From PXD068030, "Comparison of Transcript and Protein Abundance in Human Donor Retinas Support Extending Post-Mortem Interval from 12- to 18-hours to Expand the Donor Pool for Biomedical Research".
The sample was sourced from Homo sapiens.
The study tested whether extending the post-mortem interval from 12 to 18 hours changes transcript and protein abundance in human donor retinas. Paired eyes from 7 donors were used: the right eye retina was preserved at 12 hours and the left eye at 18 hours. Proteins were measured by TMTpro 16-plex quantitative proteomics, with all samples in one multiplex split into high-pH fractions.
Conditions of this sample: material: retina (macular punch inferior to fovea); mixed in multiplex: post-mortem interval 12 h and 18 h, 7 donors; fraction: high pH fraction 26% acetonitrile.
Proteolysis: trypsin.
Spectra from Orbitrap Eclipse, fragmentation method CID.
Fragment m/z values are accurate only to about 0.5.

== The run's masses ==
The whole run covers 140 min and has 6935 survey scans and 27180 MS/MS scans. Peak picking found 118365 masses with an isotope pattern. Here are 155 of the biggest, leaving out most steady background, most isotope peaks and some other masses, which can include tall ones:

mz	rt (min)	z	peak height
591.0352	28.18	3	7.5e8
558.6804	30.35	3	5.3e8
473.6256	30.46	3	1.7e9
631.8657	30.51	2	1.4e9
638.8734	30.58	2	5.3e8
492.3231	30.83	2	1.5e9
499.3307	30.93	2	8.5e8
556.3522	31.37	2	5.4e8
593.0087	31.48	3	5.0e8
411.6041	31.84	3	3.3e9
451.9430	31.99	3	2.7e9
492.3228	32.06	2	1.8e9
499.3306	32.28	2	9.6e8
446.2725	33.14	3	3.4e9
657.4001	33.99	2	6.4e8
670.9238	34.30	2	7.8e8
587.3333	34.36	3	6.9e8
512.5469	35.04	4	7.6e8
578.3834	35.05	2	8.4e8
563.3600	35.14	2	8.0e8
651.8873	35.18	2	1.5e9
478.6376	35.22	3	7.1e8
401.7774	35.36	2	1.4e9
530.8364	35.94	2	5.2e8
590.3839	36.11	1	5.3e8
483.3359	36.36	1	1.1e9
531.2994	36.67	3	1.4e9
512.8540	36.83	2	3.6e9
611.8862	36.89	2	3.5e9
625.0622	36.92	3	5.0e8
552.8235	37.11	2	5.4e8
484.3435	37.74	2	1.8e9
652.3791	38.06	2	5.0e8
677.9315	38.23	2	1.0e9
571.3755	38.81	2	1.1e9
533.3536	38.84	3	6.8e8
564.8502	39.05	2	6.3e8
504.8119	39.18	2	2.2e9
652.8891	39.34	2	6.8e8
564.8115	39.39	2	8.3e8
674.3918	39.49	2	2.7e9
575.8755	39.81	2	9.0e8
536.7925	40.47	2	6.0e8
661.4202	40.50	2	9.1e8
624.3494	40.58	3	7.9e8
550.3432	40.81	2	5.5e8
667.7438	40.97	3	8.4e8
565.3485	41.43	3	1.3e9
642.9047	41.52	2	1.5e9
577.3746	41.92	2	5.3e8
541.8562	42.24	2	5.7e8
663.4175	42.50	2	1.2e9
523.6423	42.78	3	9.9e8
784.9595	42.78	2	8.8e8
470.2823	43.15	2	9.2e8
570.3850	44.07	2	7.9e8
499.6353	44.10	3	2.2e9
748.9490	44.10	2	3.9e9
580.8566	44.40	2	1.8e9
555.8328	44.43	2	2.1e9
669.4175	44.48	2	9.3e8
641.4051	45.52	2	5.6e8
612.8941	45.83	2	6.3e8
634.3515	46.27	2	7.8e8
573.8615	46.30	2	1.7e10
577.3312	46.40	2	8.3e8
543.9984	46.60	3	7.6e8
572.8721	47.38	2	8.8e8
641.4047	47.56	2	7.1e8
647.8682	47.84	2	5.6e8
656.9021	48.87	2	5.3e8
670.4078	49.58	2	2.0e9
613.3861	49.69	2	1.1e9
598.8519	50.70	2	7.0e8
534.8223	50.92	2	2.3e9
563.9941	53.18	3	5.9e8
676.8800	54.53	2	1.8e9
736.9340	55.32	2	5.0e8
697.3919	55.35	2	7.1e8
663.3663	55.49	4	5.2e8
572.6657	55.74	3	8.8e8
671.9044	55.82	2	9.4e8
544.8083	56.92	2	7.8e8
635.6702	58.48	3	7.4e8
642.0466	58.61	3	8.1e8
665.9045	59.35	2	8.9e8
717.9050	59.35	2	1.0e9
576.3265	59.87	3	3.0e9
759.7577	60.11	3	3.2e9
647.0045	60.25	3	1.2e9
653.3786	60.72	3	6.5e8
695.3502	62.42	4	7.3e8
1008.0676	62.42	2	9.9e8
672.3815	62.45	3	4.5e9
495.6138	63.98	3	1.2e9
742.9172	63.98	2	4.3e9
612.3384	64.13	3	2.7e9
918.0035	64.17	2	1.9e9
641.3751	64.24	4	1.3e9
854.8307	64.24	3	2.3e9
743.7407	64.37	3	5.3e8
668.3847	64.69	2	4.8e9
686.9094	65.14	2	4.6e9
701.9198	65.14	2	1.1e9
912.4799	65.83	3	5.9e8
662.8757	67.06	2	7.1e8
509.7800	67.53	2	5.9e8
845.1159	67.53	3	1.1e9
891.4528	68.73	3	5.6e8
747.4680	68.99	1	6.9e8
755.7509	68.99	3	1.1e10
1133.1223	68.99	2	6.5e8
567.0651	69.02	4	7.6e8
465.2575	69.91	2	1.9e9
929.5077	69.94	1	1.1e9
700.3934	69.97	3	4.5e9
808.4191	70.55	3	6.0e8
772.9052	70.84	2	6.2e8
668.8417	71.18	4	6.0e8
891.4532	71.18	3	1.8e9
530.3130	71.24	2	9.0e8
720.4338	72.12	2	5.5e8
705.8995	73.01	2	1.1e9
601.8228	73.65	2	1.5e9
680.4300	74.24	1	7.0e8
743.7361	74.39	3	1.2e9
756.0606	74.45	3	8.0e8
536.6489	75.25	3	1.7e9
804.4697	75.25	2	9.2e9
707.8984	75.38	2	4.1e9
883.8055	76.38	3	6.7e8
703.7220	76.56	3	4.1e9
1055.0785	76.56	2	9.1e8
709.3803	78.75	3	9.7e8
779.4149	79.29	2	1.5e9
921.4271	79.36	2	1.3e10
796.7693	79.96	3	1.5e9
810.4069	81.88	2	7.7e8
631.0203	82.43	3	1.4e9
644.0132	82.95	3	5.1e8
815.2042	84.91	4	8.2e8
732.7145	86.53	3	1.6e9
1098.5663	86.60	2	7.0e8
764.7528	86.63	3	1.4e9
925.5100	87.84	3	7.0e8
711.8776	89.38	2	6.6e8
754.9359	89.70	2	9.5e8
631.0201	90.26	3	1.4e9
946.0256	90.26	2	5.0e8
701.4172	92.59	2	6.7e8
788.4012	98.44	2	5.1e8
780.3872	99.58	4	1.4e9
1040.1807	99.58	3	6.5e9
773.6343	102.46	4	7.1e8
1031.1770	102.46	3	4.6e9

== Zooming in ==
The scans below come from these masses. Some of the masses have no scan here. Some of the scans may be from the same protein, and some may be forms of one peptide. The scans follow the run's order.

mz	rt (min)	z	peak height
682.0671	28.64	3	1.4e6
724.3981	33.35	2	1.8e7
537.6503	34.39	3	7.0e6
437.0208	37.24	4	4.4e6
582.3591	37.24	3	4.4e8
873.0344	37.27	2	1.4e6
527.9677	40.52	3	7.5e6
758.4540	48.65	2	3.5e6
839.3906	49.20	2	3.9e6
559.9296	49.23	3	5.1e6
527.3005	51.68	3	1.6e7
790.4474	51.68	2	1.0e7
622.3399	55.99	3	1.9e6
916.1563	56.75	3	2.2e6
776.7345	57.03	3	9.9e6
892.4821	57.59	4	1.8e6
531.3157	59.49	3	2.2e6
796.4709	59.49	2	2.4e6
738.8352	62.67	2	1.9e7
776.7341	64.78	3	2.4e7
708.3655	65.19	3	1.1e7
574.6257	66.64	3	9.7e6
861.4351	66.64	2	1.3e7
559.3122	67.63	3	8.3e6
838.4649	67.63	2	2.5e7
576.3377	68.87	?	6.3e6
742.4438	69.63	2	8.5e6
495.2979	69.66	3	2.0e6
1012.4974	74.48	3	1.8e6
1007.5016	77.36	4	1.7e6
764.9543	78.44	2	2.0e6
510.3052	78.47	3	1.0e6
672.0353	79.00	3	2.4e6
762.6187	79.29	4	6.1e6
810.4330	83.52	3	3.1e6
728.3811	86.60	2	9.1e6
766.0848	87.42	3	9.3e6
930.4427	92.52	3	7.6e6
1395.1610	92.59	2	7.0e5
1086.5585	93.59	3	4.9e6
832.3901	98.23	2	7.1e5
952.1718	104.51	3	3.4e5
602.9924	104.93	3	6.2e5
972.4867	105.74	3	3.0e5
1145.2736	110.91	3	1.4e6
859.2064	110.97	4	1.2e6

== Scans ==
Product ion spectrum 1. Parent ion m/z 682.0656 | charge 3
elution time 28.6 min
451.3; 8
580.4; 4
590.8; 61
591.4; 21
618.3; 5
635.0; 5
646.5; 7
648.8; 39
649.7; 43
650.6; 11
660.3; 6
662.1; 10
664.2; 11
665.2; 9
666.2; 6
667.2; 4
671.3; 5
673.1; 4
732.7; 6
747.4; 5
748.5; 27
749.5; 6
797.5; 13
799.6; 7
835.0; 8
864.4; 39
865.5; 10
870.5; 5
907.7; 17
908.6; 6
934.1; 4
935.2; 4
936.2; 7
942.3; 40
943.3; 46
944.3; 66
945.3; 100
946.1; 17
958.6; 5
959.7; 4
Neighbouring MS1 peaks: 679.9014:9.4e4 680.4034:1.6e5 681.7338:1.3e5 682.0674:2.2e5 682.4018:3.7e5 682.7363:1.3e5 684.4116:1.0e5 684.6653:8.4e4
Assigned peaks: y(1) (451.3), y(2) (580.4), y(4) (748.5), y(5) 2+ (590.8), y(9) 2+ (799.6), y(10) 2+ (835.0), b(6) (864.4), b(10) 2+ (797.5), b(7) 2+ or y(6) 2+ (648.8), b(6) M+1 (865.5)
Possible sequences:
  [+304.2071]-AASQSDK[+304.2071]PAEK[+304.2071] (confidence 99%)
Source protein: Ena/VASP-like protein (EVL, Q9UI08)

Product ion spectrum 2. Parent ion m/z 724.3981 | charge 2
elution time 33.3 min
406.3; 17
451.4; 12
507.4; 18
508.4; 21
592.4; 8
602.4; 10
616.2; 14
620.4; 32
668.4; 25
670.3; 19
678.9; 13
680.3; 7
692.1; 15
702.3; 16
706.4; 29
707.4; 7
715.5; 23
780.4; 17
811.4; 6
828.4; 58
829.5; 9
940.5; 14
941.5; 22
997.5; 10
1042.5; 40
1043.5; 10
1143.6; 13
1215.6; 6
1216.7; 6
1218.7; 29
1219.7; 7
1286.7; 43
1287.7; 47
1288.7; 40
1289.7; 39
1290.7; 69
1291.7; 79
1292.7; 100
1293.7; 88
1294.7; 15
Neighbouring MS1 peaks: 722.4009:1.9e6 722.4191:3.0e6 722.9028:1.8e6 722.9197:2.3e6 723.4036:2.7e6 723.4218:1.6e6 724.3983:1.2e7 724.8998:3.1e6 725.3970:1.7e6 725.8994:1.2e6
Assigned peaks: y(1) (451.4), y(2) (508.4), y(3) (668.4), y(4) (828.4), y(5) (941.5), y(6) (1042.5), b(1) (406.3), b(2) (507.4), b(3) (620.4), b(4) (780.4), b(5) (940.5), b(6) (997.5), y(4)-NH3 (811.4), b(3)-H2O (602.4), a(3) (592.4), parent-H2O 2+ (715.5), y(4) M+1 (829.5), y(6) M+1 (1043.5)
Possible sequences:
  [+304.2071]-TTIC[+57.0215]C[+57.0215]GK[+304.2071] (confidence 99%)
Source protein: Rhodopsin (RHO, P08100)

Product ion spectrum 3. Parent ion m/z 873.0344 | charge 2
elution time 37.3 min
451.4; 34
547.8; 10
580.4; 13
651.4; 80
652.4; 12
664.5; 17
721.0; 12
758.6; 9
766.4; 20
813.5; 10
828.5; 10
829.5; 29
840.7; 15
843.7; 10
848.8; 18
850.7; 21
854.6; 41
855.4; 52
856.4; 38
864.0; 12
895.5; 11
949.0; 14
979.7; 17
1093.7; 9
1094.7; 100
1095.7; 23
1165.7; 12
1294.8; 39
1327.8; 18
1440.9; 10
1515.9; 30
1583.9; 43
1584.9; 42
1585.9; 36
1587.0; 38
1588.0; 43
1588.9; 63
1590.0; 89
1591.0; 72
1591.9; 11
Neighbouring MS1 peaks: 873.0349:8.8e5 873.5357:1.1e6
Assigned peaks: y(1) (451.4), y(2) (580.4), y(3) (651.4), y(4) (766.4), y(5) (895.5), y(6) (1327.8), y(6) 2+ (664.5), b(2) (850.7), b(3) (979.7), b(4) (1094.7), b(4) 2+ (547.8), b(5) (1165.7), b(6) (1294.8), parent-H2O 2+ (864.0), y(3) M+1 (652.4), b(4) M+1 (1095.7)
Possible sequences:
  [+304.2071]-LK[+304.2071]EDAEK[+304.2071] (confidence 98%)
Source protein: Guanine nucleotide-binding protein G(t) subunit alpha-1 (GNAT1, P11488)

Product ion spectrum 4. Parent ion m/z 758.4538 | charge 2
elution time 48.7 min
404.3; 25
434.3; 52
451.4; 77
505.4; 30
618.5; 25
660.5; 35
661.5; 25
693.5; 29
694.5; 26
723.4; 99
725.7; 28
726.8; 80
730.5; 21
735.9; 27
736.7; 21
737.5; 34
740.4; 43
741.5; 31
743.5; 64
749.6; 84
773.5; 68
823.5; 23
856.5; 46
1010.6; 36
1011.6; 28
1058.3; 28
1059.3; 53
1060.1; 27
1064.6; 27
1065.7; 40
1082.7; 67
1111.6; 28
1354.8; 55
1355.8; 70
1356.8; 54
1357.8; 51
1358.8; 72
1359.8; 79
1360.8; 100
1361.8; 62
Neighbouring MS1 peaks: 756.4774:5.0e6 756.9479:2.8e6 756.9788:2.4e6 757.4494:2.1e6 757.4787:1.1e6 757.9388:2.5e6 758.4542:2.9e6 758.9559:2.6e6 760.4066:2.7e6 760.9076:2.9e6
Assigned peaks: y(1) (451.4), y(3) (693.5), y(4) (856.5), y(6) (1082.7), b(1) (434.3), b(3) (660.5), b(4) (823.5), b(6) (1065.7), parent-H2O 2+ (749.6)
Possible sequences:
  [+304.2071]-ELIYNQK[+304.2071] (confidence 95%)
Source protein: Tyrosine-protein phosphatase non-receptor type substrate 1 (SIRPA, P78324) (or a close relative)

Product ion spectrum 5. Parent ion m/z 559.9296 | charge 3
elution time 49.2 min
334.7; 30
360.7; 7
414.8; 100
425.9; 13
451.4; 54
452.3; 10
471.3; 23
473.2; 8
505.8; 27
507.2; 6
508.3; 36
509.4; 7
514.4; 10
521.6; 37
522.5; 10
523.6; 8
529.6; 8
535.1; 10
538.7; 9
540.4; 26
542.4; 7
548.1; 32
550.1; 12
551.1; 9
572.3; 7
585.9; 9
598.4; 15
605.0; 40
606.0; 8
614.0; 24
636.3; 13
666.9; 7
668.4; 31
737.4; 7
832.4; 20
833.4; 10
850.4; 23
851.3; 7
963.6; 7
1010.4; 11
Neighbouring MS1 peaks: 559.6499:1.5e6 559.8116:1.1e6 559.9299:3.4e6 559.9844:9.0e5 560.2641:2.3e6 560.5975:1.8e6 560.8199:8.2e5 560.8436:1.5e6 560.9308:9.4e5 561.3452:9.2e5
Against scan 2, this peptide measures about 229.99 Da heavier. The peaks in common include scan 2's y(1), y(2) and y(3). Moved by the same mass: scan 2's b(1) to 636.3 (b(5) here), b(2) to 737.4 (b(6) here), b(3) to 850.4 (b(7) here), b(4) to 1010.4 (b(8) here).
Assigned peaks: y(1) (451.4), y(2) (508.3), y(3) (668.4), y(3) 2+ (334.7), y(4) 2+ (414.8), y(5) 2+ (471.3), y(6) 2+ (521.6), y(7) 2+ (572.3), b(4) (535.1), b(5) (636.3), b(6) (737.4), b(7) (850.4), b(7) 2+ (425.9), b(8) (1010.4), b(8) 2+ (505.8), b(9) 2+ (585.9), b(7)-H2O (832.4), a(4) (507.2), y(1) M+1 (452.3), y(2) M+1 (509.4), b(7)-H2O M+1 (833.4), b(7) M+1 (851.3)
Possible sequences:
  NC[+57.0215]M[+15.9949]LTTIC[+57.0215]C[+57.0215]GK[+304.2071] (confidence 99%)
Source protein: Rhodopsin (RHO, P08100)

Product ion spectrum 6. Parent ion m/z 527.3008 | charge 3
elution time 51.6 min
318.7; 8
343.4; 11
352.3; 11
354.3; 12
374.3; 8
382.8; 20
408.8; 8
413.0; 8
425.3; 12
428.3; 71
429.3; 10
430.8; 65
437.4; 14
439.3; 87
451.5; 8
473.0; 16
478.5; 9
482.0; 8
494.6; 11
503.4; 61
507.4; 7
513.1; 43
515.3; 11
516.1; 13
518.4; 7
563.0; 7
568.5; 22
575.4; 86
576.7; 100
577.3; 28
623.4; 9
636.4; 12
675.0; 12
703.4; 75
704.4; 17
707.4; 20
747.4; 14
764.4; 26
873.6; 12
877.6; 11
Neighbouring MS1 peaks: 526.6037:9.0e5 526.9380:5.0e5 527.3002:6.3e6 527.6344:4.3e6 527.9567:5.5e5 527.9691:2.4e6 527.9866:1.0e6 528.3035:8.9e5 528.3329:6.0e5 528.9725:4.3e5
Assigned peaks: y(4) (428.3), y(5) (575.4), y(6) 2+ (352.3), y(7) 2+ (408.8), y(8) (873.6), y(8) 2+ (437.4), y(9) 2+ (473.0), b(3) (636.4), b(3) 2+ (318.7), b(4) (707.4), b(4) 2+ (354.3), b(5) (764.4), b(5) 2+ (382.8), b(6) (877.6), b(6) 2+ (439.3), b(7) 2+ (503.4), b(8) 2+ (576.7), b(10) 2+ (675.0), b(5)-NH3 (747.4), y(6) or b(11) 2+ (703.4), y(4) M+1 (429.3)
Possible sequences:
  [+304.2071]-SSR[+0.9840]AGLQFPVGR (confidence 90%)
Source protein: Histone H2AX (H2AX, P16104) (or a close relative)

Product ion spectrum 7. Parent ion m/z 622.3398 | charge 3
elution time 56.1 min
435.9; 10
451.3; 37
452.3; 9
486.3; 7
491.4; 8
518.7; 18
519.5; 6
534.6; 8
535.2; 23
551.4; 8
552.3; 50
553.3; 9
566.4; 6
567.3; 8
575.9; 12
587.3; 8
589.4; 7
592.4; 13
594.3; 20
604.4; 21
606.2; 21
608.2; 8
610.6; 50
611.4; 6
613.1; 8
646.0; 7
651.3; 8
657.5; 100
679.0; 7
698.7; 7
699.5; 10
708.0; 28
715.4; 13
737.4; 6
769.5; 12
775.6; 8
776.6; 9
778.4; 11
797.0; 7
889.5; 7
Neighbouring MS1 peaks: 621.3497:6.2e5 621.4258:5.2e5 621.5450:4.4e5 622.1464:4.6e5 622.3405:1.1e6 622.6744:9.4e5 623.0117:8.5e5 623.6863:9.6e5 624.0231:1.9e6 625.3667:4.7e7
Assigned peaks: y(1) (451.3), y(2) (552.3), y(3) (715.4), b(3) (589.4), b(5) (775.6), b(6) (889.5), b(7) 2+ (518.7), b(8) 2+ (575.9), b(9) 2+ (657.5), b(10) 2+ (708.0), y(2)-NH3 (535.2), y(1) M+1 (452.3), y(2) M+1 (553.3)
Possible sequences:
  [+304.2071]-LGNADNFNYTK[+304.2071] (confidence 99%)
Source protein: Unconventional myosin-Va (MYO5A, Q9Y4I1)

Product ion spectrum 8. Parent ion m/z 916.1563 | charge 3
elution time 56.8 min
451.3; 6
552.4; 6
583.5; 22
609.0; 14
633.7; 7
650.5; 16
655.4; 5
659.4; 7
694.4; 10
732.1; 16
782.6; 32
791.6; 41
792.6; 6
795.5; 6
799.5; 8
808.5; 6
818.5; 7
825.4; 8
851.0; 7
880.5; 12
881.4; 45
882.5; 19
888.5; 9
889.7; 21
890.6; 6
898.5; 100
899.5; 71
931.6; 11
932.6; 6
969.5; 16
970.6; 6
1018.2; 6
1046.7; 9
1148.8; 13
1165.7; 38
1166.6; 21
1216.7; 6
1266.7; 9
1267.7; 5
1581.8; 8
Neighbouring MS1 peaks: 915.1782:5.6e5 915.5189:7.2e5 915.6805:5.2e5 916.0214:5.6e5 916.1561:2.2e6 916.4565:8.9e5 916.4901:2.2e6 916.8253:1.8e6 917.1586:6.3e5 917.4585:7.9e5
Assigned peaks: y(1) (451.3), y(3) (694.4), y(4) (795.5), y(5) (882.5), y(6) (969.5), y(8) (1165.7), y(8) 2+ (583.5), y(9) (1266.7), y(13) 2+ (851.0), b(3) (655.4), b(4) (818.5), b(5) (931.6), b(7) 2+ (552.4), b(8) (1216.7), b(8) 2+ (609.0), b(9) 2+ (659.4), b(11) (1581.8), b(11) 2+ (791.6), b(13) 2+ (889.7), b(18) 2+ (1148.8), b(9)-H2O 2+ (650.5), b(10)-H2O 2+ (732.1), b(11)-H2O 2+ (782.6), b(13)-H2O 2+ (880.5), b(16)-H2O 2+ (1018.2), y(16) 2+ or b(6) (1046.7), b(5) M+1 (932.6), y(6) M+1 (970.6), y(8) M+1 (1166.6), y(9) M+1 (1267.7)
Possible sequences:
  [+304.2071]-HNVYIN[+0.9840]GITYTPVSSTNEK[+304.2071] (confidence 95%)
Source protein: Alpha-2-macroglobulin (A2M, P01023)

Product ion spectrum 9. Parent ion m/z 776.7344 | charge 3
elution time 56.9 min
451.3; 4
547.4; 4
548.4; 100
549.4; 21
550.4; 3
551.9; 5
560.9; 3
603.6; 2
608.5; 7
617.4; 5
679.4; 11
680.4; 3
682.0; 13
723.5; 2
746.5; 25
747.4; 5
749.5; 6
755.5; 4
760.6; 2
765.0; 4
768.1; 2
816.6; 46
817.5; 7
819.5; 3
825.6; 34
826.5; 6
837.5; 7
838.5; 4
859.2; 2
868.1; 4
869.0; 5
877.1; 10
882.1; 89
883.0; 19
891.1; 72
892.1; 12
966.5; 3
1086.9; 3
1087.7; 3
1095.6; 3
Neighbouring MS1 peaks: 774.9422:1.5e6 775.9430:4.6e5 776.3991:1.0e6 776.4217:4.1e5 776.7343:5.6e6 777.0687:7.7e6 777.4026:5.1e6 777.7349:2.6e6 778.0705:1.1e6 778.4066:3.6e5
Assigned peaks: y(1) (451.3), y(2) (548.4), y(3) (679.4), y(5) (837.5), y(6) (966.5), y(7) (1095.6), b(7) 2+ (560.9), b(8) 2+ (617.4), b(9) 2+ (682.0), b(10) 2+ (746.5), b(12) 2+ (825.6), b(13) 2+ (891.1), y(5)-H2O (819.5), b(12)-H2O 2+ (816.6), y(3) M+1 (680.4), y(5) M+1 (838.5)
Possible sequences:
  [+304.2071]-LMHM[+15.9949]ADTIEEGTMPK[+304.2071] (confidence 80%)
  [+304.2071]-LM[+15.9949]HMADTIEEGTMPK[+304.2071] (confidence 20%)
The peaks do not settle the modification site.
Source protein: Guanine nucleotide-binding protein G(t) subunit alpha-1 (GNAT1, P11488)

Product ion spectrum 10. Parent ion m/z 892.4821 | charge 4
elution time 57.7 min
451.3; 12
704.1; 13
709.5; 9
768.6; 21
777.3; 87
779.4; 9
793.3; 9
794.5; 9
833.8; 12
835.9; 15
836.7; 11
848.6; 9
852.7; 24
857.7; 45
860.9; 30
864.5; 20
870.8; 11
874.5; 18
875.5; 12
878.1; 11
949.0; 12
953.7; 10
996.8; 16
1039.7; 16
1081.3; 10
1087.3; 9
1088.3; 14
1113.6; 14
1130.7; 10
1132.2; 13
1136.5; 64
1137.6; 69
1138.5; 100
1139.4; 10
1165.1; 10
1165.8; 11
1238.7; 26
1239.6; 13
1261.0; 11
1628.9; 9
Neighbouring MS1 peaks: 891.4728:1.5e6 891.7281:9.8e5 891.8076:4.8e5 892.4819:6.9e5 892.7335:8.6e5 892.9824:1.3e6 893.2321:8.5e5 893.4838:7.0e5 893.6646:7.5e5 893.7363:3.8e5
Assigned peaks: y(1) (451.3), y(3) (709.5), y(8) (1238.7), y(13) 2+ (1081.3), b(8) 2+ (704.1), b(9) 2+ (768.6), b(10) 2+ (833.8), b(12) 2+ (949.0), b(13) 2+ (1165.1), b(13) 3+ (777.3), b(15) 3+ (852.7), b(18) 3+ (953.7), b(19) 3+ (996.8), b(20) 3+ (1039.7), y(5)-NH3 (864.5), y(14)-H2O 2+ (1136.5), b(3)-NH3 (874.5), b(3)-NH3 M+1 (875.5), y(8) M+1 (1239.6)
Possible sequences:
  [+304.2071]-GK[+304.2071]PTGEVEEMTEK[+304.2071]PEMTAEEK[+304.2071] (confidence 99%)
Source protein: Cilia- and flagella-associated protein 36 (CFAP36, Q96G28)

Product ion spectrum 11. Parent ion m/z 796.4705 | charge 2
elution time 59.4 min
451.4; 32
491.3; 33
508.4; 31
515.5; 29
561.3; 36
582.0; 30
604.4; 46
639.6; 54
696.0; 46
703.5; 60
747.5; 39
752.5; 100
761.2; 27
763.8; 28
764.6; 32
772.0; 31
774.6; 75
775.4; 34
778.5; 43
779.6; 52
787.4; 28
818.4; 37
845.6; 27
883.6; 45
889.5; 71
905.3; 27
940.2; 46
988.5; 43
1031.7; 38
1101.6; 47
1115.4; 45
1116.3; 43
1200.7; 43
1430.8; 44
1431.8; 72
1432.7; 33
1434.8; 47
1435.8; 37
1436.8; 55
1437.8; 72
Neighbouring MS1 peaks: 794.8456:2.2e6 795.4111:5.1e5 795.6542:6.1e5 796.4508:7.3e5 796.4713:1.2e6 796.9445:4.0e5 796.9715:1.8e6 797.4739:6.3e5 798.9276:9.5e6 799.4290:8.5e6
Assigned peaks: y(5) (561.3), y(7) (747.5), y(8) (818.4), y(9) (889.5), y(10) (988.5), y(11) (1101.6), y(12) (1200.7), b(2) (491.3), b(3) (604.4), b(4) (703.5), b(5) (774.6), b(6) (845.6), b(8) (1031.7), parent-H2O 2+ (787.4), b(5) M+1 (775.4)
Possible sequences:
  [+304.2071]-SVLVAAGETATLR (confidence 99%)
Source protein: Tyrosine-protein phosphatase non-receptor type substrate 1 (SIRPA, P78324)

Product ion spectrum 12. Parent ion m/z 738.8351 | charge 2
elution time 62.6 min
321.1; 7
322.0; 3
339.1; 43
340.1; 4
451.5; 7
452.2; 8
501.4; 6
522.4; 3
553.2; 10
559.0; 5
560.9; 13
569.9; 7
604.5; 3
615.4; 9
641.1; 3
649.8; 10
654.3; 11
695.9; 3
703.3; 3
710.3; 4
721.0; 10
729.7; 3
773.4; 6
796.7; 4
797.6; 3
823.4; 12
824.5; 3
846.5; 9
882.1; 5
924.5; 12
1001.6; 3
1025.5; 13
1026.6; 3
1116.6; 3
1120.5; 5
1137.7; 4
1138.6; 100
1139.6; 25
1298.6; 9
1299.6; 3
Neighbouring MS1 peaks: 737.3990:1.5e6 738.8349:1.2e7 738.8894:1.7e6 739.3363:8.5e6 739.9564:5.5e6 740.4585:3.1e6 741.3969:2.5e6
Assigned peaks: y(2) (339.1), y(3) (452.2), y(4) (553.2), y(5) (654.3), b(3) (710.3), b(4) (823.4), b(5) (924.5), b(6) (1025.5), b(7) (1138.6), b(8) (1298.6), y(2)-H2O (321.1), b(7)-H2O (1120.5), parent-H2O 2+ (729.7), b(4) M+1 (824.5), b(6) M+1 (1026.6), b(7) M+1 (1139.6), b(8) M+1 (1299.6)
Possible sequences:
  [+304.2071]-NC[+57.0215]MLTTIC[+57.0215]C[+57.0215] (confidence 99%)
Source protein: Rhodopsin (RHO, P08100)

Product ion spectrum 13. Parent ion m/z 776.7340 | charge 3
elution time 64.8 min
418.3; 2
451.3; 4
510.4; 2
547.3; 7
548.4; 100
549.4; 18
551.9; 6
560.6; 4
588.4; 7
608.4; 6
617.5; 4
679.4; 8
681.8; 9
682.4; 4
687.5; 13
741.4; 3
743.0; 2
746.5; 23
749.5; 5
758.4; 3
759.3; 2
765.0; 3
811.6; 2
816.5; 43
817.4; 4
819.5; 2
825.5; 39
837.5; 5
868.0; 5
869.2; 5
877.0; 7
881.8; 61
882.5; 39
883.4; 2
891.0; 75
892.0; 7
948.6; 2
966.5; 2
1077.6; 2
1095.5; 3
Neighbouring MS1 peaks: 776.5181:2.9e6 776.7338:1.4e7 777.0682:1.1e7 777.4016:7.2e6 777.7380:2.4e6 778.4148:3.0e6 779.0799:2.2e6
Assigned peaks: y(1) (451.3), y(2) (548.4), y(3) (679.4), y(5) (837.5), y(6) (966.5), y(7) (1095.5), b(1) (418.3), b(6) 2+ (510.4), b(8) 2+ (617.5), b(9) 2+ (681.8), b(10) 2+ (746.5), b(12) 2+ (825.5), y(5)-H2O (819.5), b(12)-H2O 2+ (816.5)
Possible sequences:
  [+304.2071]-LMHM[+15.9949]ADTIEEGTMPK[+304.2071] (confidence 75%)
  [+304.2071]-LM[+15.9949]HMADTIEEGTMPK[+304.2071] (confidence 25%)
The peaks do not settle the modification site.
Source protein: Guanine nucleotide-binding protein G(t) subunit alpha-1 (GNAT1, P11488)

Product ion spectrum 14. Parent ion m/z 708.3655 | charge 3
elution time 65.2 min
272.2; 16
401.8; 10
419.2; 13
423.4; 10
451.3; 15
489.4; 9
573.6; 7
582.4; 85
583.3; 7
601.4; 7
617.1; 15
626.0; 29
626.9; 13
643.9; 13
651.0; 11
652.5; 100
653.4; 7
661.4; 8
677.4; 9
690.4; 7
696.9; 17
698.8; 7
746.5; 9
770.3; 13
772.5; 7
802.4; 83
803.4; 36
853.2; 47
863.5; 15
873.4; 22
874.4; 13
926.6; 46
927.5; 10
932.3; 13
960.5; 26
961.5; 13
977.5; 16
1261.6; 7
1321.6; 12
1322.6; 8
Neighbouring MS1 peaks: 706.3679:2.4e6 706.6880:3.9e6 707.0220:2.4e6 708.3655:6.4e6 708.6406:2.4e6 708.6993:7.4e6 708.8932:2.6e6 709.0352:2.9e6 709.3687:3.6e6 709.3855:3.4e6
Assigned peaks: y(2) (272.2), y(3) (419.2), y(7) (802.4), y(7) 2+ (401.8), y(8) (873.4), y(9) (960.5), b(4) (677.4), b(6) (863.5), b(7) (977.5), b(8) 2+ (582.4), b(9) 2+ (626.0), b(10) (1321.6), b(10) 2+ (661.4), b(14) 2+ (853.2), b(15) 2+ (926.6), y(5)-NH3 (601.4), b(9)-H2O 2+ (617.1), b(10)-H2O 2+ (652.5), b(7) 2+ or b(2)-H2O (489.4), y(7) M+1 (803.4), y(8) M+1 (874.4), y(9) M+1 (961.5), b(10) M+1 (1322.6)
Possible sequences:
  [+304.2071]-SDVASVNWSAPSQAFPR (confidence 99%)
Source protein: Tubulin-specific chaperone D (TBCD, Q9BTW9)

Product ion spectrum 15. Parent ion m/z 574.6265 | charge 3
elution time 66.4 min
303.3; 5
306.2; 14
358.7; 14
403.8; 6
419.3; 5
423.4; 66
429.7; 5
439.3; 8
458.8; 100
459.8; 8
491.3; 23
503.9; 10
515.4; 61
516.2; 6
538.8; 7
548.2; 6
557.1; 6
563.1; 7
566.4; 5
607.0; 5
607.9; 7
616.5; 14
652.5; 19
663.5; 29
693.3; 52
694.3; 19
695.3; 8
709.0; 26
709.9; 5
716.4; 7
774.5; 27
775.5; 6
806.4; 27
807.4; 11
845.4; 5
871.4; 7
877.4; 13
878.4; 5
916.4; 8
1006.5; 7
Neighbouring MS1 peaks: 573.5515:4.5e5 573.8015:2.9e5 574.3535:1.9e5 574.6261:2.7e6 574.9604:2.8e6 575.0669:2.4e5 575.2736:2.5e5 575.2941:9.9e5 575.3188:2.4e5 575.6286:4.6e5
Assigned peaks: y(2) (306.2), y(3) (419.3), y(5) (693.3), y(6) (806.4), y(6) 2+ (403.8), y(7) (877.4), y(7) 2+ (439.3), y(8) (1006.5), y(8) 2+ (503.9), y(10) 2+ (616.5), b(2) (491.3), b(4) (716.4), b(4) 2+ (358.7), b(5) (845.4), b(5) 2+ (423.4), b(6) (916.4), b(6) 2+ (458.8), b(7) 2+ (515.4), b(9) 2+ (652.5), b(10) 2+ (709.0), b(11) 2+ (774.5), y(5) M+1 (694.3), y(6) M+1 (807.4), y(7) M+1 (878.4)
Possible sequences:
  [+304.2071]-ADPQEAINC[+57.0215]LMR (confidence 99%)
Source protein: Alpha-soluble NSF attachment protein (NAPA, P54920)

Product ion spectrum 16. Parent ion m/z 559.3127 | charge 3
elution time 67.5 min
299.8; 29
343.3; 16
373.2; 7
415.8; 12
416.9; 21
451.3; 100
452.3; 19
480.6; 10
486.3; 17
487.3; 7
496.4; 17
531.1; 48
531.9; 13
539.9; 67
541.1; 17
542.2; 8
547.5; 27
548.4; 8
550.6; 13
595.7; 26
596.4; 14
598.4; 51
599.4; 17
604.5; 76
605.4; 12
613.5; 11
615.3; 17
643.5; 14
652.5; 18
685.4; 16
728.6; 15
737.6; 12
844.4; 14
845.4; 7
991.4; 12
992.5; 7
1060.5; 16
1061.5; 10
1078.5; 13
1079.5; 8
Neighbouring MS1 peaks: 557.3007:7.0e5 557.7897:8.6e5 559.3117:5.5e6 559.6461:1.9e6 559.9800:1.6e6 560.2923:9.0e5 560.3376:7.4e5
Assigned peaks: y(1) (451.3), y(2) (598.4), y(3) (685.4), y(3) 2+ (343.3), y(4) 2+ (416.9), y(7) 2+ (595.7), y(8) 2+ (652.5), y(10) 2+ (737.6), b(4) (373.2), b(5) (486.3), b(6) (615.3), b(8) (844.4), b(9) (991.4), b(9) 2+ (496.4), b(10) (1078.5), b(10) 2+ (539.9), b(11) 2+ (613.5), y(8)-H2O 2+ (643.5), y(10)-H2O 2+ (728.6), b(10)-H2O (1060.5), b(11)-H2O 2+ (604.5), y(6) 2+ or b(10)-H2O 2+ (531.1), y(1) M+1 (452.3), y(2) M+1 (599.4), b(8) M+1 (845.4), b(9) M+1 (992.5), b(10)-H2O M+1 (1061.5), b(10) M+1 (1079.5)
Possible sequences:
  TTGIIETQFSFK[+304.2071] (confidence 99%)
Source protein: Guanine nucleotide-binding protein G(t) subunit alpha-1 (GNAT1, P11488) (or a close relative)

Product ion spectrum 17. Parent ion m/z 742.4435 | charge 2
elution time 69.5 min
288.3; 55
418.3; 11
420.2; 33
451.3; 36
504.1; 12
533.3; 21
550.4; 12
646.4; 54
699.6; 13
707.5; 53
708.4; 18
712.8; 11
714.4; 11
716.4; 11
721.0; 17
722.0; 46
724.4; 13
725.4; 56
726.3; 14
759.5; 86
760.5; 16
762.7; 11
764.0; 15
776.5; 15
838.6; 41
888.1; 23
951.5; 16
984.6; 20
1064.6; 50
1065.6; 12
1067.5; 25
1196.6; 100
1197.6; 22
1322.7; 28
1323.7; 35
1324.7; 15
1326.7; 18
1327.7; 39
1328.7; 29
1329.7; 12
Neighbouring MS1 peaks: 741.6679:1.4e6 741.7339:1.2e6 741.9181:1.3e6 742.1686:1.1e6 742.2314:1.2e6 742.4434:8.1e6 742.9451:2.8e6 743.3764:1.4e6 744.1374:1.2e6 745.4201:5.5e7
Assigned peaks: y(2) (288.3), y(6) (725.4), y(7) (838.6), y(8) (951.5), y(9) (1064.6), b(1) (420.2), b(2) (533.3), b(3) (646.4), b(4) (759.5), b(6) (984.6), b(8) (1196.6), y(6) M+1 (726.3), b(4) M+1 (760.5), y(9) M+1 (1065.6), b(8) M+1 (1197.6)
Possible sequences:
  [+304.2071]-DLLLPQPDLR (confidence 99%)
Source protein: Leucine-rich alpha-2-glycoprotein (LRG1, P02750)

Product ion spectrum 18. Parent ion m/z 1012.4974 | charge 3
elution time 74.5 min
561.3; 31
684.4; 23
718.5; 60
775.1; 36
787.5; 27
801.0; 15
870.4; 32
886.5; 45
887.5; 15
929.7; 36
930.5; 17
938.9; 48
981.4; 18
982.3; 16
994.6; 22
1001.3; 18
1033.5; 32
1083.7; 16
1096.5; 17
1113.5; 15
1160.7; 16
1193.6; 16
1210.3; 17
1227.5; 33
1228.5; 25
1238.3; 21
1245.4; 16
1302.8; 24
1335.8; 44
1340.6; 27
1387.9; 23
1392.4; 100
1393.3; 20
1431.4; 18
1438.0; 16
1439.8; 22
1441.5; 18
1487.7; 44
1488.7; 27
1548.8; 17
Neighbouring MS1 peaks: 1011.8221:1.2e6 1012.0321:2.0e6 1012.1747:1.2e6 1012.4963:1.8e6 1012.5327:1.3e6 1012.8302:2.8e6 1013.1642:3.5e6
Assigned peaks: y(6) (684.4), y(7) (870.4), y(9) (1113.5), y(10) (1227.5), y(11) (1340.6), y(12) (1487.7), y(13) 2+ (801.0), y(20) 2+ (1238.3), b(2) (561.3), b(4) (787.5), b(5) (886.5), b(6) (1033.5), b(7) (1193.6), b(9) 2+ (718.5), b(10) (1548.8), b(10) 2+ (775.1), b(15) 2+ (1083.7), b(17) 2+ (1245.4), b(18) 2+ (1302.8), b(20) 2+ (1387.9), b(21) 2+ (1431.4), y(8)-H2O (981.4), y(9)-NH3 (1096.5), b(5) M+1 (887.5), y(10) M+1 (1228.5), y(12) M+1 (1488.7)
Possible sequences:
  [+304.2071]-QQPEVFC[+57.0215]NQIFINNEWHDAVSR (confidence 99%)
Source protein: Aldehyde dehydrogenase, mitochondrial (ALDH2, P05091)

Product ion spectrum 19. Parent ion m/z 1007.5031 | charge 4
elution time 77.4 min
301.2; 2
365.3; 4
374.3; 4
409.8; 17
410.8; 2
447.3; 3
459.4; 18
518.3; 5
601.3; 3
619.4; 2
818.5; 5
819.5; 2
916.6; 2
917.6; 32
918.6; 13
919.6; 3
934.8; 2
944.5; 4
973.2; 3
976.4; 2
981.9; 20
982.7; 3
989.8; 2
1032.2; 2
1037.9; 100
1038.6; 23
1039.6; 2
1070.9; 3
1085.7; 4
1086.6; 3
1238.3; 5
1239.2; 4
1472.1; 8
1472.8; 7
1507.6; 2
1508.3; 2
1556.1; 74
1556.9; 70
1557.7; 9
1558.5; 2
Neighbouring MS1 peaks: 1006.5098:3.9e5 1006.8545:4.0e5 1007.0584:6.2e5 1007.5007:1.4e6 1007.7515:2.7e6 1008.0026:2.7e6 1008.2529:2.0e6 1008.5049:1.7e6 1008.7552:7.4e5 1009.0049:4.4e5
Assigned peaks: y(20) 2+ (1238.3), y(24) 2+ (1472.1), y(24) 3+ (981.9), y(25) 2+ (1507.6), y(26) 2+ (1556.1), y(26) 3+ (1037.9), b(2) (447.3), b(3) (518.3), b(4) (619.4), b(5) 2+ (374.3), b(6) (818.5), b(6) 2+ (409.8), b(7) (917.6), b(7) 2+ (459.4), b(9) (1085.7), b(4)-H2O (601.3), b(6) M+1 (819.5), b(7) M+1 (918.6), b(9) M+1 (1086.6)
Possible sequences:
  [+304.2071]-AAATQAVPAPNQQPEVFC[+57.0215]NQIFINNEWHDAVSR (confidence 90%)
Source protein: Aldehyde dehydrogenase, mitochondrial (ALDH2, P05091)

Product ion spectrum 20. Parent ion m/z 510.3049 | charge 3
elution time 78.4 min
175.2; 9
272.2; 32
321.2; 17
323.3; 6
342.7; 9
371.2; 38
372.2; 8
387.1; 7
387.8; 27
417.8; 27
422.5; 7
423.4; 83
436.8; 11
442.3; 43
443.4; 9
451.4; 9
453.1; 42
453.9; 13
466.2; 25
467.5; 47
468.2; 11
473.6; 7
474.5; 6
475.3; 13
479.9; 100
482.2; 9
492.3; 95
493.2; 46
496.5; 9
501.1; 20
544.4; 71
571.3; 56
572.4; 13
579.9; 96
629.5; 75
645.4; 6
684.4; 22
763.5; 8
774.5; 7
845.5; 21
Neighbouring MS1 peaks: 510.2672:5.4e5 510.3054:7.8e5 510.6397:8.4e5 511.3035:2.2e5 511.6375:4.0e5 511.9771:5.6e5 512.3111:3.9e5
Assigned peaks: y(1) (175.2), y(2) (272.2), y(3) (371.2), y(4) (442.3), y(5) (571.3), y(6) (684.4), y(6) 2+ (342.7), b(3) (645.4), b(3) 2+ (323.3), b(4) (774.5), b(4) 2+ (387.8), b(5) (845.5), b(5) 2+ (423.4), b(6) 2+ (479.9), b(7) 2+ (544.4), b(8) 2+ (579.9), b(9) 2+ (629.5), y(3) M+1 (372.2), y(4) M+1 (443.4), y(5) M+1 (572.4)
Possible sequences:
  [+304.2071]-LVQEALEAVPR (confidence 99%)
Source protein: Periodic tryptophan protein 2 homolog (PWP2, Q15269)

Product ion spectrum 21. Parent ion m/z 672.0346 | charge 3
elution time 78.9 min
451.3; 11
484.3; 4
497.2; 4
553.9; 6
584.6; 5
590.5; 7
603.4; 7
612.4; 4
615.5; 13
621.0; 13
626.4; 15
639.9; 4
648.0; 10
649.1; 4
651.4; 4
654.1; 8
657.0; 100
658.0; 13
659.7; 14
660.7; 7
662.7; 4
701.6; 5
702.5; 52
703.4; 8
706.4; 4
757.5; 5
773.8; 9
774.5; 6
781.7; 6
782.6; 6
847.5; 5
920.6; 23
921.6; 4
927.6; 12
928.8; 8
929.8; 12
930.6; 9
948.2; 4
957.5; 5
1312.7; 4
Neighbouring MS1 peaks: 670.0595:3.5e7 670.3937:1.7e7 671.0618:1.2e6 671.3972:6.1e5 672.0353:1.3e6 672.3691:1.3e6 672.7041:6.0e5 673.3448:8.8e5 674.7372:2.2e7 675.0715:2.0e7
Assigned peaks: y(6) (847.5), y(11) (1312.7), y(11) 2+ (657.0), b(4) (702.5), b(9) 2+ (584.6), b(14) 2+ (920.6), y(11)-H2O 2+ (648.0), b(4) M+1 (703.4)
Possible sequences:
  [+304.2071]-QGIVPPGLTEN[+0.9840]ELWR (confidence 55%)
Source protein: Sideroflexin-1 (SFXN1, Q9H9B4), if the peptide is right

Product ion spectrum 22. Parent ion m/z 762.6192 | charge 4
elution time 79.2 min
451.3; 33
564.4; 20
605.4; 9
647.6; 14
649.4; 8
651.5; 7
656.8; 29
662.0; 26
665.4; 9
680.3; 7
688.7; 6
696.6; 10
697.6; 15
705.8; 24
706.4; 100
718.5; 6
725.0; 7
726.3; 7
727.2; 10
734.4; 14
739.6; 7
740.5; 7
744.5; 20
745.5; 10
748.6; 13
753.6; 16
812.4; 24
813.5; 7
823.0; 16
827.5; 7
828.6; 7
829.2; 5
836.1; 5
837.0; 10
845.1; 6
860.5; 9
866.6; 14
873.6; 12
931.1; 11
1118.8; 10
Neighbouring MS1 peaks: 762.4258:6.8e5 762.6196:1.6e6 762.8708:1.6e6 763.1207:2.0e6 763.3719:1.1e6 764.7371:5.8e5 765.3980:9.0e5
Assigned peaks: y(1) (451.3), y(2) (564.4), y(10) 2+ (739.6), y(12) 2+ (845.1), y(13) 2+ (873.6), y(14) 2+ (931.1), y(17) 2+ (1118.8), b(3) (665.4), b(4) (812.4), b(12)-H2O 2+ (827.5), b(4) M+1 (813.5)
Possible sequences:
  [+304.2071]-SIC[+57.0215]FPDYDGPNTYEDAGNYIK[+304.2071] (confidence 99%)
Source protein: Guanine nucleotide-binding protein G(t) subunit alpha-1 (GNAT1, P11488)

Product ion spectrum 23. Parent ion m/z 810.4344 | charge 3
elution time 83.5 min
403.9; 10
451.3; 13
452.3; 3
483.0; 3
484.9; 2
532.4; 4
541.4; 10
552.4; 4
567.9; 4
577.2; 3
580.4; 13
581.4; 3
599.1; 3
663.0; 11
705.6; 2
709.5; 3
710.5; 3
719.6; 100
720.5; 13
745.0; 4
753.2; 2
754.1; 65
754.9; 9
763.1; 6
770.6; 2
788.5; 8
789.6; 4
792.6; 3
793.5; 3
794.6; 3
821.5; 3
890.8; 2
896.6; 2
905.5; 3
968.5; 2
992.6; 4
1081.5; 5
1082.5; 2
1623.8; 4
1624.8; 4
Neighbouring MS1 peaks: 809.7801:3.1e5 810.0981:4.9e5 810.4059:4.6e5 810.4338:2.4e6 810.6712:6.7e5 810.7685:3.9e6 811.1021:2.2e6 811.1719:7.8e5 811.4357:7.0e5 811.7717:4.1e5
Assigned peaks: y(1) (451.3), y(2) (580.4), y(3) (709.5), y(4) 2+ (403.9), y(5) (905.5), y(6) (992.6), b(4) (821.5), b(5) (968.5), b(6) (1081.5), b(6) 2+ (541.4), b(7) 2+ (599.1), b(8) 2+ (663.0), b(9) 2+ (719.6), b(10) 2+ (763.1), b(11) (1623.8), y(4)-H2O (788.5), b(9)-H2O 2+ (710.5), b(10)-H2O 2+ (754.1), a(2) (552.4), y(1) M+1 (452.3), y(2) M+1 (581.4), y(4)-H2O M+1 (789.6), b(6) M+1 (1082.5), b(11) M+1 (1624.8)
Possible sequences:
  [+304.2071]-DC[+57.0215]LQFIDQLSVPEEK[+304.2071] (confidence 99%)
Source protein: TBC1 domain family member 23 (TBC1D23, Q9NUY8)

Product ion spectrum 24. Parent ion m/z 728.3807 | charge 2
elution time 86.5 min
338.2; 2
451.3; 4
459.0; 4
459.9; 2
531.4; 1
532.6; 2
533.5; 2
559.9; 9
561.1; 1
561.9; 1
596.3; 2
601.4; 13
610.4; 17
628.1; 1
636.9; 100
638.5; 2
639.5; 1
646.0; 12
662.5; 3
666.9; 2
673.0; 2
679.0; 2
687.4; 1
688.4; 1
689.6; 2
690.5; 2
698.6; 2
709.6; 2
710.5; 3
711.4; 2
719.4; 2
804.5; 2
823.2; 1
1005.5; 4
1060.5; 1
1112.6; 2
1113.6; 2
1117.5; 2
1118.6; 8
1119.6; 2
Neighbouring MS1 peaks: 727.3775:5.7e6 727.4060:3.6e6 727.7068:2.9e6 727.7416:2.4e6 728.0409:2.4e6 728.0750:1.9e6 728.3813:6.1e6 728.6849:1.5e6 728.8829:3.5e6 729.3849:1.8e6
Assigned peaks: y(3) (338.2), y(4) (451.3), b(6) (1005.5), b(7) (1118.6), b(7) M+1 (1119.6)
Possible sequences:
  [+304.2071]-NQGNTWLTAF (confidence 45%)
Source protein: Alpha-2-macroglobulin (A2M, P01023) (or a close relative), if the peptide is right

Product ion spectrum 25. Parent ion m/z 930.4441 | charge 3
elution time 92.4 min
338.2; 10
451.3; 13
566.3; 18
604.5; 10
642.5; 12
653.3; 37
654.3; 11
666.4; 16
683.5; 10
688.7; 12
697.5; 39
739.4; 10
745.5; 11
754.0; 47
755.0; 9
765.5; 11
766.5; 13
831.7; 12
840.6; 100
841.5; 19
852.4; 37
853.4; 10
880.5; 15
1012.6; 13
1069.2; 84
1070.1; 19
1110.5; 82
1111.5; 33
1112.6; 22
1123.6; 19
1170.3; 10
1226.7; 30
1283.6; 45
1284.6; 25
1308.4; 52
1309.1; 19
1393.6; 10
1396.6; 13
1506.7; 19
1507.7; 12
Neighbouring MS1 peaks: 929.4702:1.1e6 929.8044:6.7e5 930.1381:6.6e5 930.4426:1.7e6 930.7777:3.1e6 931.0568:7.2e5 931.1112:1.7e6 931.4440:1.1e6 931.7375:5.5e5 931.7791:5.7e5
Assigned peaks: y(2) (338.2), y(3) (451.3), y(4) (566.3), y(5) (653.3), y(6) (766.5), y(7) (880.5), y(9) (1123.6), y(10) (1283.6), y(10) 2+ (642.5), y(11) (1396.6), y(13) 2+ (840.6), b(4) (739.4), b(5) (852.4), b(8) (1110.5), b(9) 2+ (604.5), b(10) (1393.6), b(10) 2+ (697.5), b(11) (1506.7), b(11) 2+ (754.0), b(15) 2+ (1012.6), b(16) 2+ (1069.2), b(18) 2+ (1170.3), b(19) 2+ (1226.7), b(20) 2+ (1308.4), y(5) M+1 (654.3), b(5) M+1 (853.4), b(8) M+1 (1111.5), y(10) M+1 (1284.6), b(11) M+1 (1507.7)
Possible sequences:
  [+304.2071]-DGFDISGNPWIC[+57.0215]DQNLSDLYR (confidence 99%)
Source protein: Leucine-rich alpha-2-glycoprotein (LRG1, P02750)

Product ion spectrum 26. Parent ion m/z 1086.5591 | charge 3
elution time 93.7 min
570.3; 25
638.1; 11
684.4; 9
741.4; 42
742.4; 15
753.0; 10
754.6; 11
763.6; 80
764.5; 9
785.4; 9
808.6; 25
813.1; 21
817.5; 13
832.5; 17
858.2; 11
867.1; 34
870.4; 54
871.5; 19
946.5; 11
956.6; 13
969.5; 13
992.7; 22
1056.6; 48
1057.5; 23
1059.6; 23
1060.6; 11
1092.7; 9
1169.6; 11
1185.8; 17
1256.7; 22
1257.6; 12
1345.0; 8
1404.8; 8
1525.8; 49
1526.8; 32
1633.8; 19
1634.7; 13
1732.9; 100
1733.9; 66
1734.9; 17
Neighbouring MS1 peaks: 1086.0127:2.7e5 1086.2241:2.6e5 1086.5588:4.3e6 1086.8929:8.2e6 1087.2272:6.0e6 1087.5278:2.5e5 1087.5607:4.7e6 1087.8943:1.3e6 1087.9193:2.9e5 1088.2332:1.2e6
Assigned peaks: y(5) (570.3), y(6) (684.4), y(7) (741.4), y(8) (870.4), y(9) (969.5), y(10) (1056.6), y(11) (1169.6), y(12) (1256.7), y(15) (1525.8), y(15) 2+ (763.6), y(16) 2+ (813.1), b(4) (832.5), b(5) (946.5), b(6) (1059.6), b(10) 2+ (753.0), b(11) (1633.8), b(11) 2+ (817.5), b(12) (1732.9), b(12) 2+ (867.1), b(22) 2+ (1345.0), y(15)-H2O 2+ (754.6), b(15)-H2O 2+ (992.7), b(17)-H2O 2+ (1092.7), b(19)-H2O 2+ (1185.8), y(7) M+1 (742.4), y(8) M+1 (871.5), y(10) M+1 (1057.5), b(6) M+1 (1060.6), y(12) M+1 (1257.6), y(15) M+1 (1526.8), b(11) M+1 (1634.7), b(12) M+1 (1733.9)
Possible sequences:
  [+304.2071]-LDLWNLNN[+0.9840]DTEVPTASISVEGNPALNR (confidence 50%)
  [+304.2071]-LDLWNLN[+0.9840]NDTEVPTASISVEGNPALNR (confidence 40%)
  [+304.2071]-LDLWN[+0.9840]LNNDTEVPTASISVEGNPALNR (confidence 5%)
The peaks do not settle the modification site.
Source protein: Cytoplasmic dynein 1 intermediate chain 2 (DYNC1I2, Q13409)

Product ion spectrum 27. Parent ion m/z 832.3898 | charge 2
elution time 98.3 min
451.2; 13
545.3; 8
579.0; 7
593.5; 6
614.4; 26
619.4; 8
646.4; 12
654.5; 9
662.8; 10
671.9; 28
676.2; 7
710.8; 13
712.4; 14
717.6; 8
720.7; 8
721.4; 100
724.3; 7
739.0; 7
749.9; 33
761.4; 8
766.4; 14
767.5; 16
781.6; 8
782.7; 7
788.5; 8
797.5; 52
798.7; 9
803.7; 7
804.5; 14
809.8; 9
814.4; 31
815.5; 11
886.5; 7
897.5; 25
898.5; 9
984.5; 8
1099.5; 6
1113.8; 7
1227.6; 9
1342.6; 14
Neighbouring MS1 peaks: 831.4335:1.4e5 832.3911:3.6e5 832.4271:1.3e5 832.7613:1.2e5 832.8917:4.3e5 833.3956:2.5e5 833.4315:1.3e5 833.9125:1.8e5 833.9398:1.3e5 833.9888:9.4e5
Assigned peaks: y(8) (767.5), b(2) (619.4), b(3) (766.4), b(4) (897.5), b(5) (984.5), b(6) (1099.5), b(8) (1227.6), b(9) (1342.6)
Possible sequences:
  [+304.2071]-WQFMSDGADVGF (confidence 90%)
Source protein: SEC14-like protein 2 (SEC14L2, O76054)

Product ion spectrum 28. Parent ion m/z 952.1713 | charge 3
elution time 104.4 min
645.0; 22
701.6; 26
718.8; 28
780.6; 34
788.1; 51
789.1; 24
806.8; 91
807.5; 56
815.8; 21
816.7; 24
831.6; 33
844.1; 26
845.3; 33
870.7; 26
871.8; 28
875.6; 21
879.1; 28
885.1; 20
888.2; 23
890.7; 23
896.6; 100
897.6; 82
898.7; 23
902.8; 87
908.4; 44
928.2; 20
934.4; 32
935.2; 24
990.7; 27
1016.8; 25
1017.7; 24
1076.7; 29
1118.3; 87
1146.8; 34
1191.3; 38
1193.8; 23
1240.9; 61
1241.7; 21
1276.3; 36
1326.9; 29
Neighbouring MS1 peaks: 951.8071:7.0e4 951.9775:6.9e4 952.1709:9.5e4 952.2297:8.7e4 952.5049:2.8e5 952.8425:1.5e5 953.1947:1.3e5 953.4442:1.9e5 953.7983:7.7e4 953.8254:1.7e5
Assigned peaks: y(10) (875.6), b(6) (845.3), b(10) 2+ (645.0), b(11) 2+ (701.6), b(13) 2+ (780.6), b(17) 2+ (990.7), b(19) 2+ (1076.7), b(22) 2+ (1191.3), b(23) 2+ (1240.9), b(24) 2+ (1276.3), b(25) 2+ (1326.9), b(20)-H2O 2+ (1118.3), b(21)-H2O 2+ (1146.8)
Possible sequences:
  [+304.2071]-SGDAPLTVNELGTAYVSATTGAVATAL (confidence 60%)
Source protein: Sideroflexin-1 (SFXN1, Q9H9B4), if the peptide is right

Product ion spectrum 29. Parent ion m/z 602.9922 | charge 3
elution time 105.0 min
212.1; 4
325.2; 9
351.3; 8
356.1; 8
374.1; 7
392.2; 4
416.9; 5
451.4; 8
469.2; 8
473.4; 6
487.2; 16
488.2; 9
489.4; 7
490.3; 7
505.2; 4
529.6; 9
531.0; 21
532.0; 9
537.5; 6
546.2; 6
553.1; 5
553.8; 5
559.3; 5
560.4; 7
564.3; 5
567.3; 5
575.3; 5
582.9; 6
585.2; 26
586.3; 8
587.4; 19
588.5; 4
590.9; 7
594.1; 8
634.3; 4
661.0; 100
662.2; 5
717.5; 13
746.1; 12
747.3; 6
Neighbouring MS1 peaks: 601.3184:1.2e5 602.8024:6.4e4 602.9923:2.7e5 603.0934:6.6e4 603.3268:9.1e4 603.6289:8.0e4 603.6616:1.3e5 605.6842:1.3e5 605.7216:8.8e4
Assigned peaks: none
Possible sequences: unidentified

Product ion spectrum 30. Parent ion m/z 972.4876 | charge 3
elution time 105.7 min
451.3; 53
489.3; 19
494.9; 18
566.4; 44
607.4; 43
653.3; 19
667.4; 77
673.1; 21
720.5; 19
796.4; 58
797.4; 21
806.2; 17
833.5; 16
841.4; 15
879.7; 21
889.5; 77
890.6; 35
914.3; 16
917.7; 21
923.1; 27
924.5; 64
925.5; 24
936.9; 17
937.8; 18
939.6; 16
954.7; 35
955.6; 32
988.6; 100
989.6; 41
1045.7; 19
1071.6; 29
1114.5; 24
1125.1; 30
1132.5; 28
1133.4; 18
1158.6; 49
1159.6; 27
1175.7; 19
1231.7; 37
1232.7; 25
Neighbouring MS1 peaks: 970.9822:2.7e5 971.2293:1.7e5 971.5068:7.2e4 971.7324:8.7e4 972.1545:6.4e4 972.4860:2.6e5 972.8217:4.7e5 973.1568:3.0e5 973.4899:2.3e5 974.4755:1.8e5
Assigned peaks: y(1) (451.3), y(2) (566.4), y(3) (667.4), y(4) (796.4), y(5) (924.5), y(6) (1071.6), y(7) (1158.6), y(8) 2+ (653.3), b(2) (489.3), b(6) (889.5), b(7) (988.6), b(7) 2+ (494.9), b(8) (1045.7), b(9) (1132.5), b(10) (1231.7), b(11) 2+ (673.1), b(13) 2+ (806.2), b(14) 2+ (879.7), b(15) 2+ (923.1), b(18) 2+ (1125.1), b(19) 2+ (1175.7), b(10)-H2O 2+ (607.4), y(4) M+1 (797.4), b(6) M+1 (890.6), y(5) M+1 (925.5), b(7) M+1 (989.6), b(9) M+1 (1133.4), y(7) M+1 (1159.6), b(10) M+1 (1232.7)
Possible sequences:
  [+304.2071]-ALADDVVGSVLDC[+47.9847]FSFQETDK[+304.2071] (confidence 85%)
Source protein: Tubulin-specific chaperone D (TBCD, Q9BTW9)

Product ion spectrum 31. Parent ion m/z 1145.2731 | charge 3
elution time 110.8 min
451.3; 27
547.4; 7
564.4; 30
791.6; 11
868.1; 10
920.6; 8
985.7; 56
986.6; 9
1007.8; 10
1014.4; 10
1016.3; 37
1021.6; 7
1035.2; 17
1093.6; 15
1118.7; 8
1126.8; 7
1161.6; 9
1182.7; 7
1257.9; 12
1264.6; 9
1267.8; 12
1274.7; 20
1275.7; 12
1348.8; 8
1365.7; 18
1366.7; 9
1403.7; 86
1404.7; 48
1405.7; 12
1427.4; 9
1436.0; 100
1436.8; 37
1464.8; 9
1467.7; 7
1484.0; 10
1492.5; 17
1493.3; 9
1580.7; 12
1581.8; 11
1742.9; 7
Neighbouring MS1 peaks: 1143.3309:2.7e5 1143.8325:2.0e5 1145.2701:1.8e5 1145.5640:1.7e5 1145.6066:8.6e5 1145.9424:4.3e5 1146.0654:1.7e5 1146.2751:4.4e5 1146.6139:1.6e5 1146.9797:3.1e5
Assigned peaks: y(1) (451.3), y(2) (564.4), y(4) (791.6), y(5) (920.6), y(6) (1021.6), y(8) (1264.6), y(9) (1365.7), y(10) (1464.8), y(15) 2+ (1016.3), b(6) (1014.4), b(7) (1161.6), b(8) (1274.7), b(9) (1403.7), b(12) (1742.9), b(14) 2+ (985.7), b(15) 2+ (1035.2), b(19) 2+ (1257.9), b(23) 2+ (1492.5), y(2)-NH3 (547.4), y(7)-NH3 (1118.7), y(9)-NH3 (1348.8), y(22) 2+ or b(22) 2+ (1436.0), b(8) M+1 (1275.7), y(9) M+1 (1366.7), b(9) M+1 (1404.7)
Possible sequences:
  [+304.2071]-C[+57.0215]VASEYFLEPEINLVTENTENILK[+304.2071] (confidence 99%)
Source protein: Voltage-dependent calcium channel gamma-7 subunit (CACNG7, P62955)

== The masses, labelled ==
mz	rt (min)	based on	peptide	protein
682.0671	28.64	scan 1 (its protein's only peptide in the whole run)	[+304.2071]-AASQSDK[+304.2071]PAEK[+304.2071]	EVL (rests on one peptide)
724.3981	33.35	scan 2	[+304.2071]-TTIC[+57.0215]C[+57.0215]GK[+304.2071]	RHO
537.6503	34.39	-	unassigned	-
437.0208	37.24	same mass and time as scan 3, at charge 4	[+304.2071]-LK[+304.2071]EDAEK[+304.2071]	GNAT1
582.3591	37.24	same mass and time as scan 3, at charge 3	[+304.2071]-LK[+304.2071]EDAEK[+304.2071]	GNAT1
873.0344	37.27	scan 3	[+304.2071]-LK[+304.2071]EDAEK[+304.2071]	GNAT1
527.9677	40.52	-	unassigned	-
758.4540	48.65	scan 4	[+304.2071]-ELIYNQK[+304.2071]	SIRPA (or a close relative)
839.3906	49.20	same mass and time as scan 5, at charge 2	NC[+57.0215]M[+15.9949]LTTIC[+57.0215]C[+57.0215]GK[+304.2071]	RHO
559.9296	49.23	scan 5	NC[+57.0215]M[+15.9949]LTTIC[+57.0215]C[+57.0215]GK[+304.2071]	RHO
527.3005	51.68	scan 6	[+304.2071]-SSR[+0.9840]AGLQFPVGR	H2AX (or a close relative)
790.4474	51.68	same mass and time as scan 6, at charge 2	[+304.2071]-SSR[+0.9840]AGLQFPVGR	H2AX (or a close relative)
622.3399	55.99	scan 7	[+304.2071]-LGNADNFNYTK[+304.2071]	MYO5A
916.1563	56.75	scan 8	[+304.2071]-HNVYIN[+0.9840]GITYTPVSSTNEK[+304.2071]	A2M
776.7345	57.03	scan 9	[+304.2071]-LMHM[+15.9949]ADTIEEGTMPK[+304.2071] (site uncertain)	GNAT1
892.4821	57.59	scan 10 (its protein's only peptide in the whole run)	[+304.2071]-GK[+304.2071]PTGEVEEMTEK[+304.2071]PEMTAEEK[+304.2071]	CFAP36 (rests on one peptide)
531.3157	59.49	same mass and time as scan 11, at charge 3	[+304.2071]-SVLVAAGETATLR	SIRPA
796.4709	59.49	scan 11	[+304.2071]-SVLVAAGETATLR	SIRPA
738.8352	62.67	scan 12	[+304.2071]-NC[+57.0215]MLTTIC[+57.0215]C[+57.0215]	RHO
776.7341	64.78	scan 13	[+304.2071]-LMHM[+15.9949]ADTIEEGTMPK[+304.2071] (site uncertain)	GNAT1
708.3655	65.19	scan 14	[+304.2071]-SDVASVNWSAPSQAFPR	TBCD
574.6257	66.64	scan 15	[+304.2071]-ADPQEAINC[+57.0215]LMR	NAPA
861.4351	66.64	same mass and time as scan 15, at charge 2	[+304.2071]-ADPQEAINC[+57.0215]LMR	NAPA
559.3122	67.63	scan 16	TTGIIETQFSFK[+304.2071]	GNAT1 (or a close relative)
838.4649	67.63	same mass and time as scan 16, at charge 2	TTGIIETQFSFK[+304.2071]	GNAT1 (or a close relative)
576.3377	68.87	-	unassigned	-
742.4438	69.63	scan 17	[+304.2071]-DLLLPQPDLR	LRG1
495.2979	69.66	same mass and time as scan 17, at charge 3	[+304.2071]-DLLLPQPDLR	LRG1
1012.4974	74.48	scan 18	[+304.2071]-QQPEVFC[+57.0215]NQIFINNEWHDAVSR	ALDH2
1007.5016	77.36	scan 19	[+304.2071]-AAATQAVPAPNQQPEVFC[+57.0215]NQIFINNEWHDAVSR	ALDH2
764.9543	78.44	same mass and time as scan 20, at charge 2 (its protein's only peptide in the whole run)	[+304.2071]-LVQEALEAVPR	PWP2 (rests on one peptide)
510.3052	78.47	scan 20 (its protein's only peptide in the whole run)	[+304.2071]-LVQEALEAVPR	PWP2 (rests on one peptide)
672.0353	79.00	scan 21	[+304.2071]-QGIVPPGLTEN[+0.9840]ELWR (uncertain)	SFXN1, if the peptide is right
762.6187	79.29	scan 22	[+304.2071]-SIC[+57.0215]FPDYDGPNTYEDAGNYIK[+304.2071]	GNAT1
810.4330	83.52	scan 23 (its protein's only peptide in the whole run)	[+304.2071]-DC[+57.0215]LQFIDQLSVPEEK[+304.2071]	TBC1D23 (rests on one peptide)
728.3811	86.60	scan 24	[+304.2071]-NQGNTWLTAF (only a guess)	A2M (or a close relative), if the peptide is right
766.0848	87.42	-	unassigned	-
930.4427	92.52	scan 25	[+304.2071]-DGFDISGNPWIC[+57.0215]DQNLSDLYR	LRG1
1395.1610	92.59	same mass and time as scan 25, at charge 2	[+304.2071]-DGFDISGNPWIC[+57.0215]DQNLSDLYR	LRG1
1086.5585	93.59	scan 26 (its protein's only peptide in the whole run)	[+304.2071]-LDLWNLNN[+0.9840]DTEVPTASISVEGNPALNR (site uncertain)	DYNC1I2 (rests on one peptide)
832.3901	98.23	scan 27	[+304.2071]-WQFMSDGADVGF	SEC14L2
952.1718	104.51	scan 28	[+304.2071]-SGDAPLTVNELGTAYVSATTGAVATAL (uncertain)	SFXN1, if the peptide is right
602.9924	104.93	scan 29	unassigned	-
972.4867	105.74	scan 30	[+304.2071]-ALADDVVGSVLDC[+47.9847]FSFQETDK[+304.2071]	TBCD
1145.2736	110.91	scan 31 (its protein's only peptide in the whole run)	[+304.2071]-C[+57.0215]VASEYFLEPEINLVTENTENILK[+304.2071]	CACNG7 (rests on one peptide)
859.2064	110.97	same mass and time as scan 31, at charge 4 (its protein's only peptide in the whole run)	[+304.2071]-C[+57.0215]VASEYFLEPEINLVTENTENILK[+304.2071]	CACNG7 (rests on one peptide)

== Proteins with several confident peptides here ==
- Scans 2, 5 and 12: 3 peptides of Rhodopsin (RHO, P08100). These scans cover residues 315-325 of its 348 residues.
- Scans 3, 9, 13, 16 and 22: 4 peptides of Guanine nucleotide-binding protein G(t) subunit alpha-1 (GNAT1, P11488). These scans cover residues 19-25, 103-117, 177-188 and 280-300 of its 350 residues. 1 of the peptides could also come from a close relative.
- Scans 4 and 11: 2 peptides of Tyrosine-protein phosphatase non-receptor type substrate 1 (SIRPA, P78324). These scans cover residues 42-54 and 77-83 of its 504 residues. 1 of the peptides could also come from a close relative.
- Scans 14 and 30: 2 peptides of Tubulin-specific chaperone D (TBCD, Q9BTW9). These scans cover residues 394-414 and 952-968 of its 1192 residues.
- Scans 17 and 25: 2 peptides of Leucine-rich alpha-2-glycoprotein (LRG1, P02750). These scans cover residues 230-239 and 292-312 of its 347 residues.
- Scans 18 and 19: 2 peptides of Aldehyde dehydrogenase, mitochondrial (ALDH2, P05091). These scans cover residues 19-51 of its 517 residues.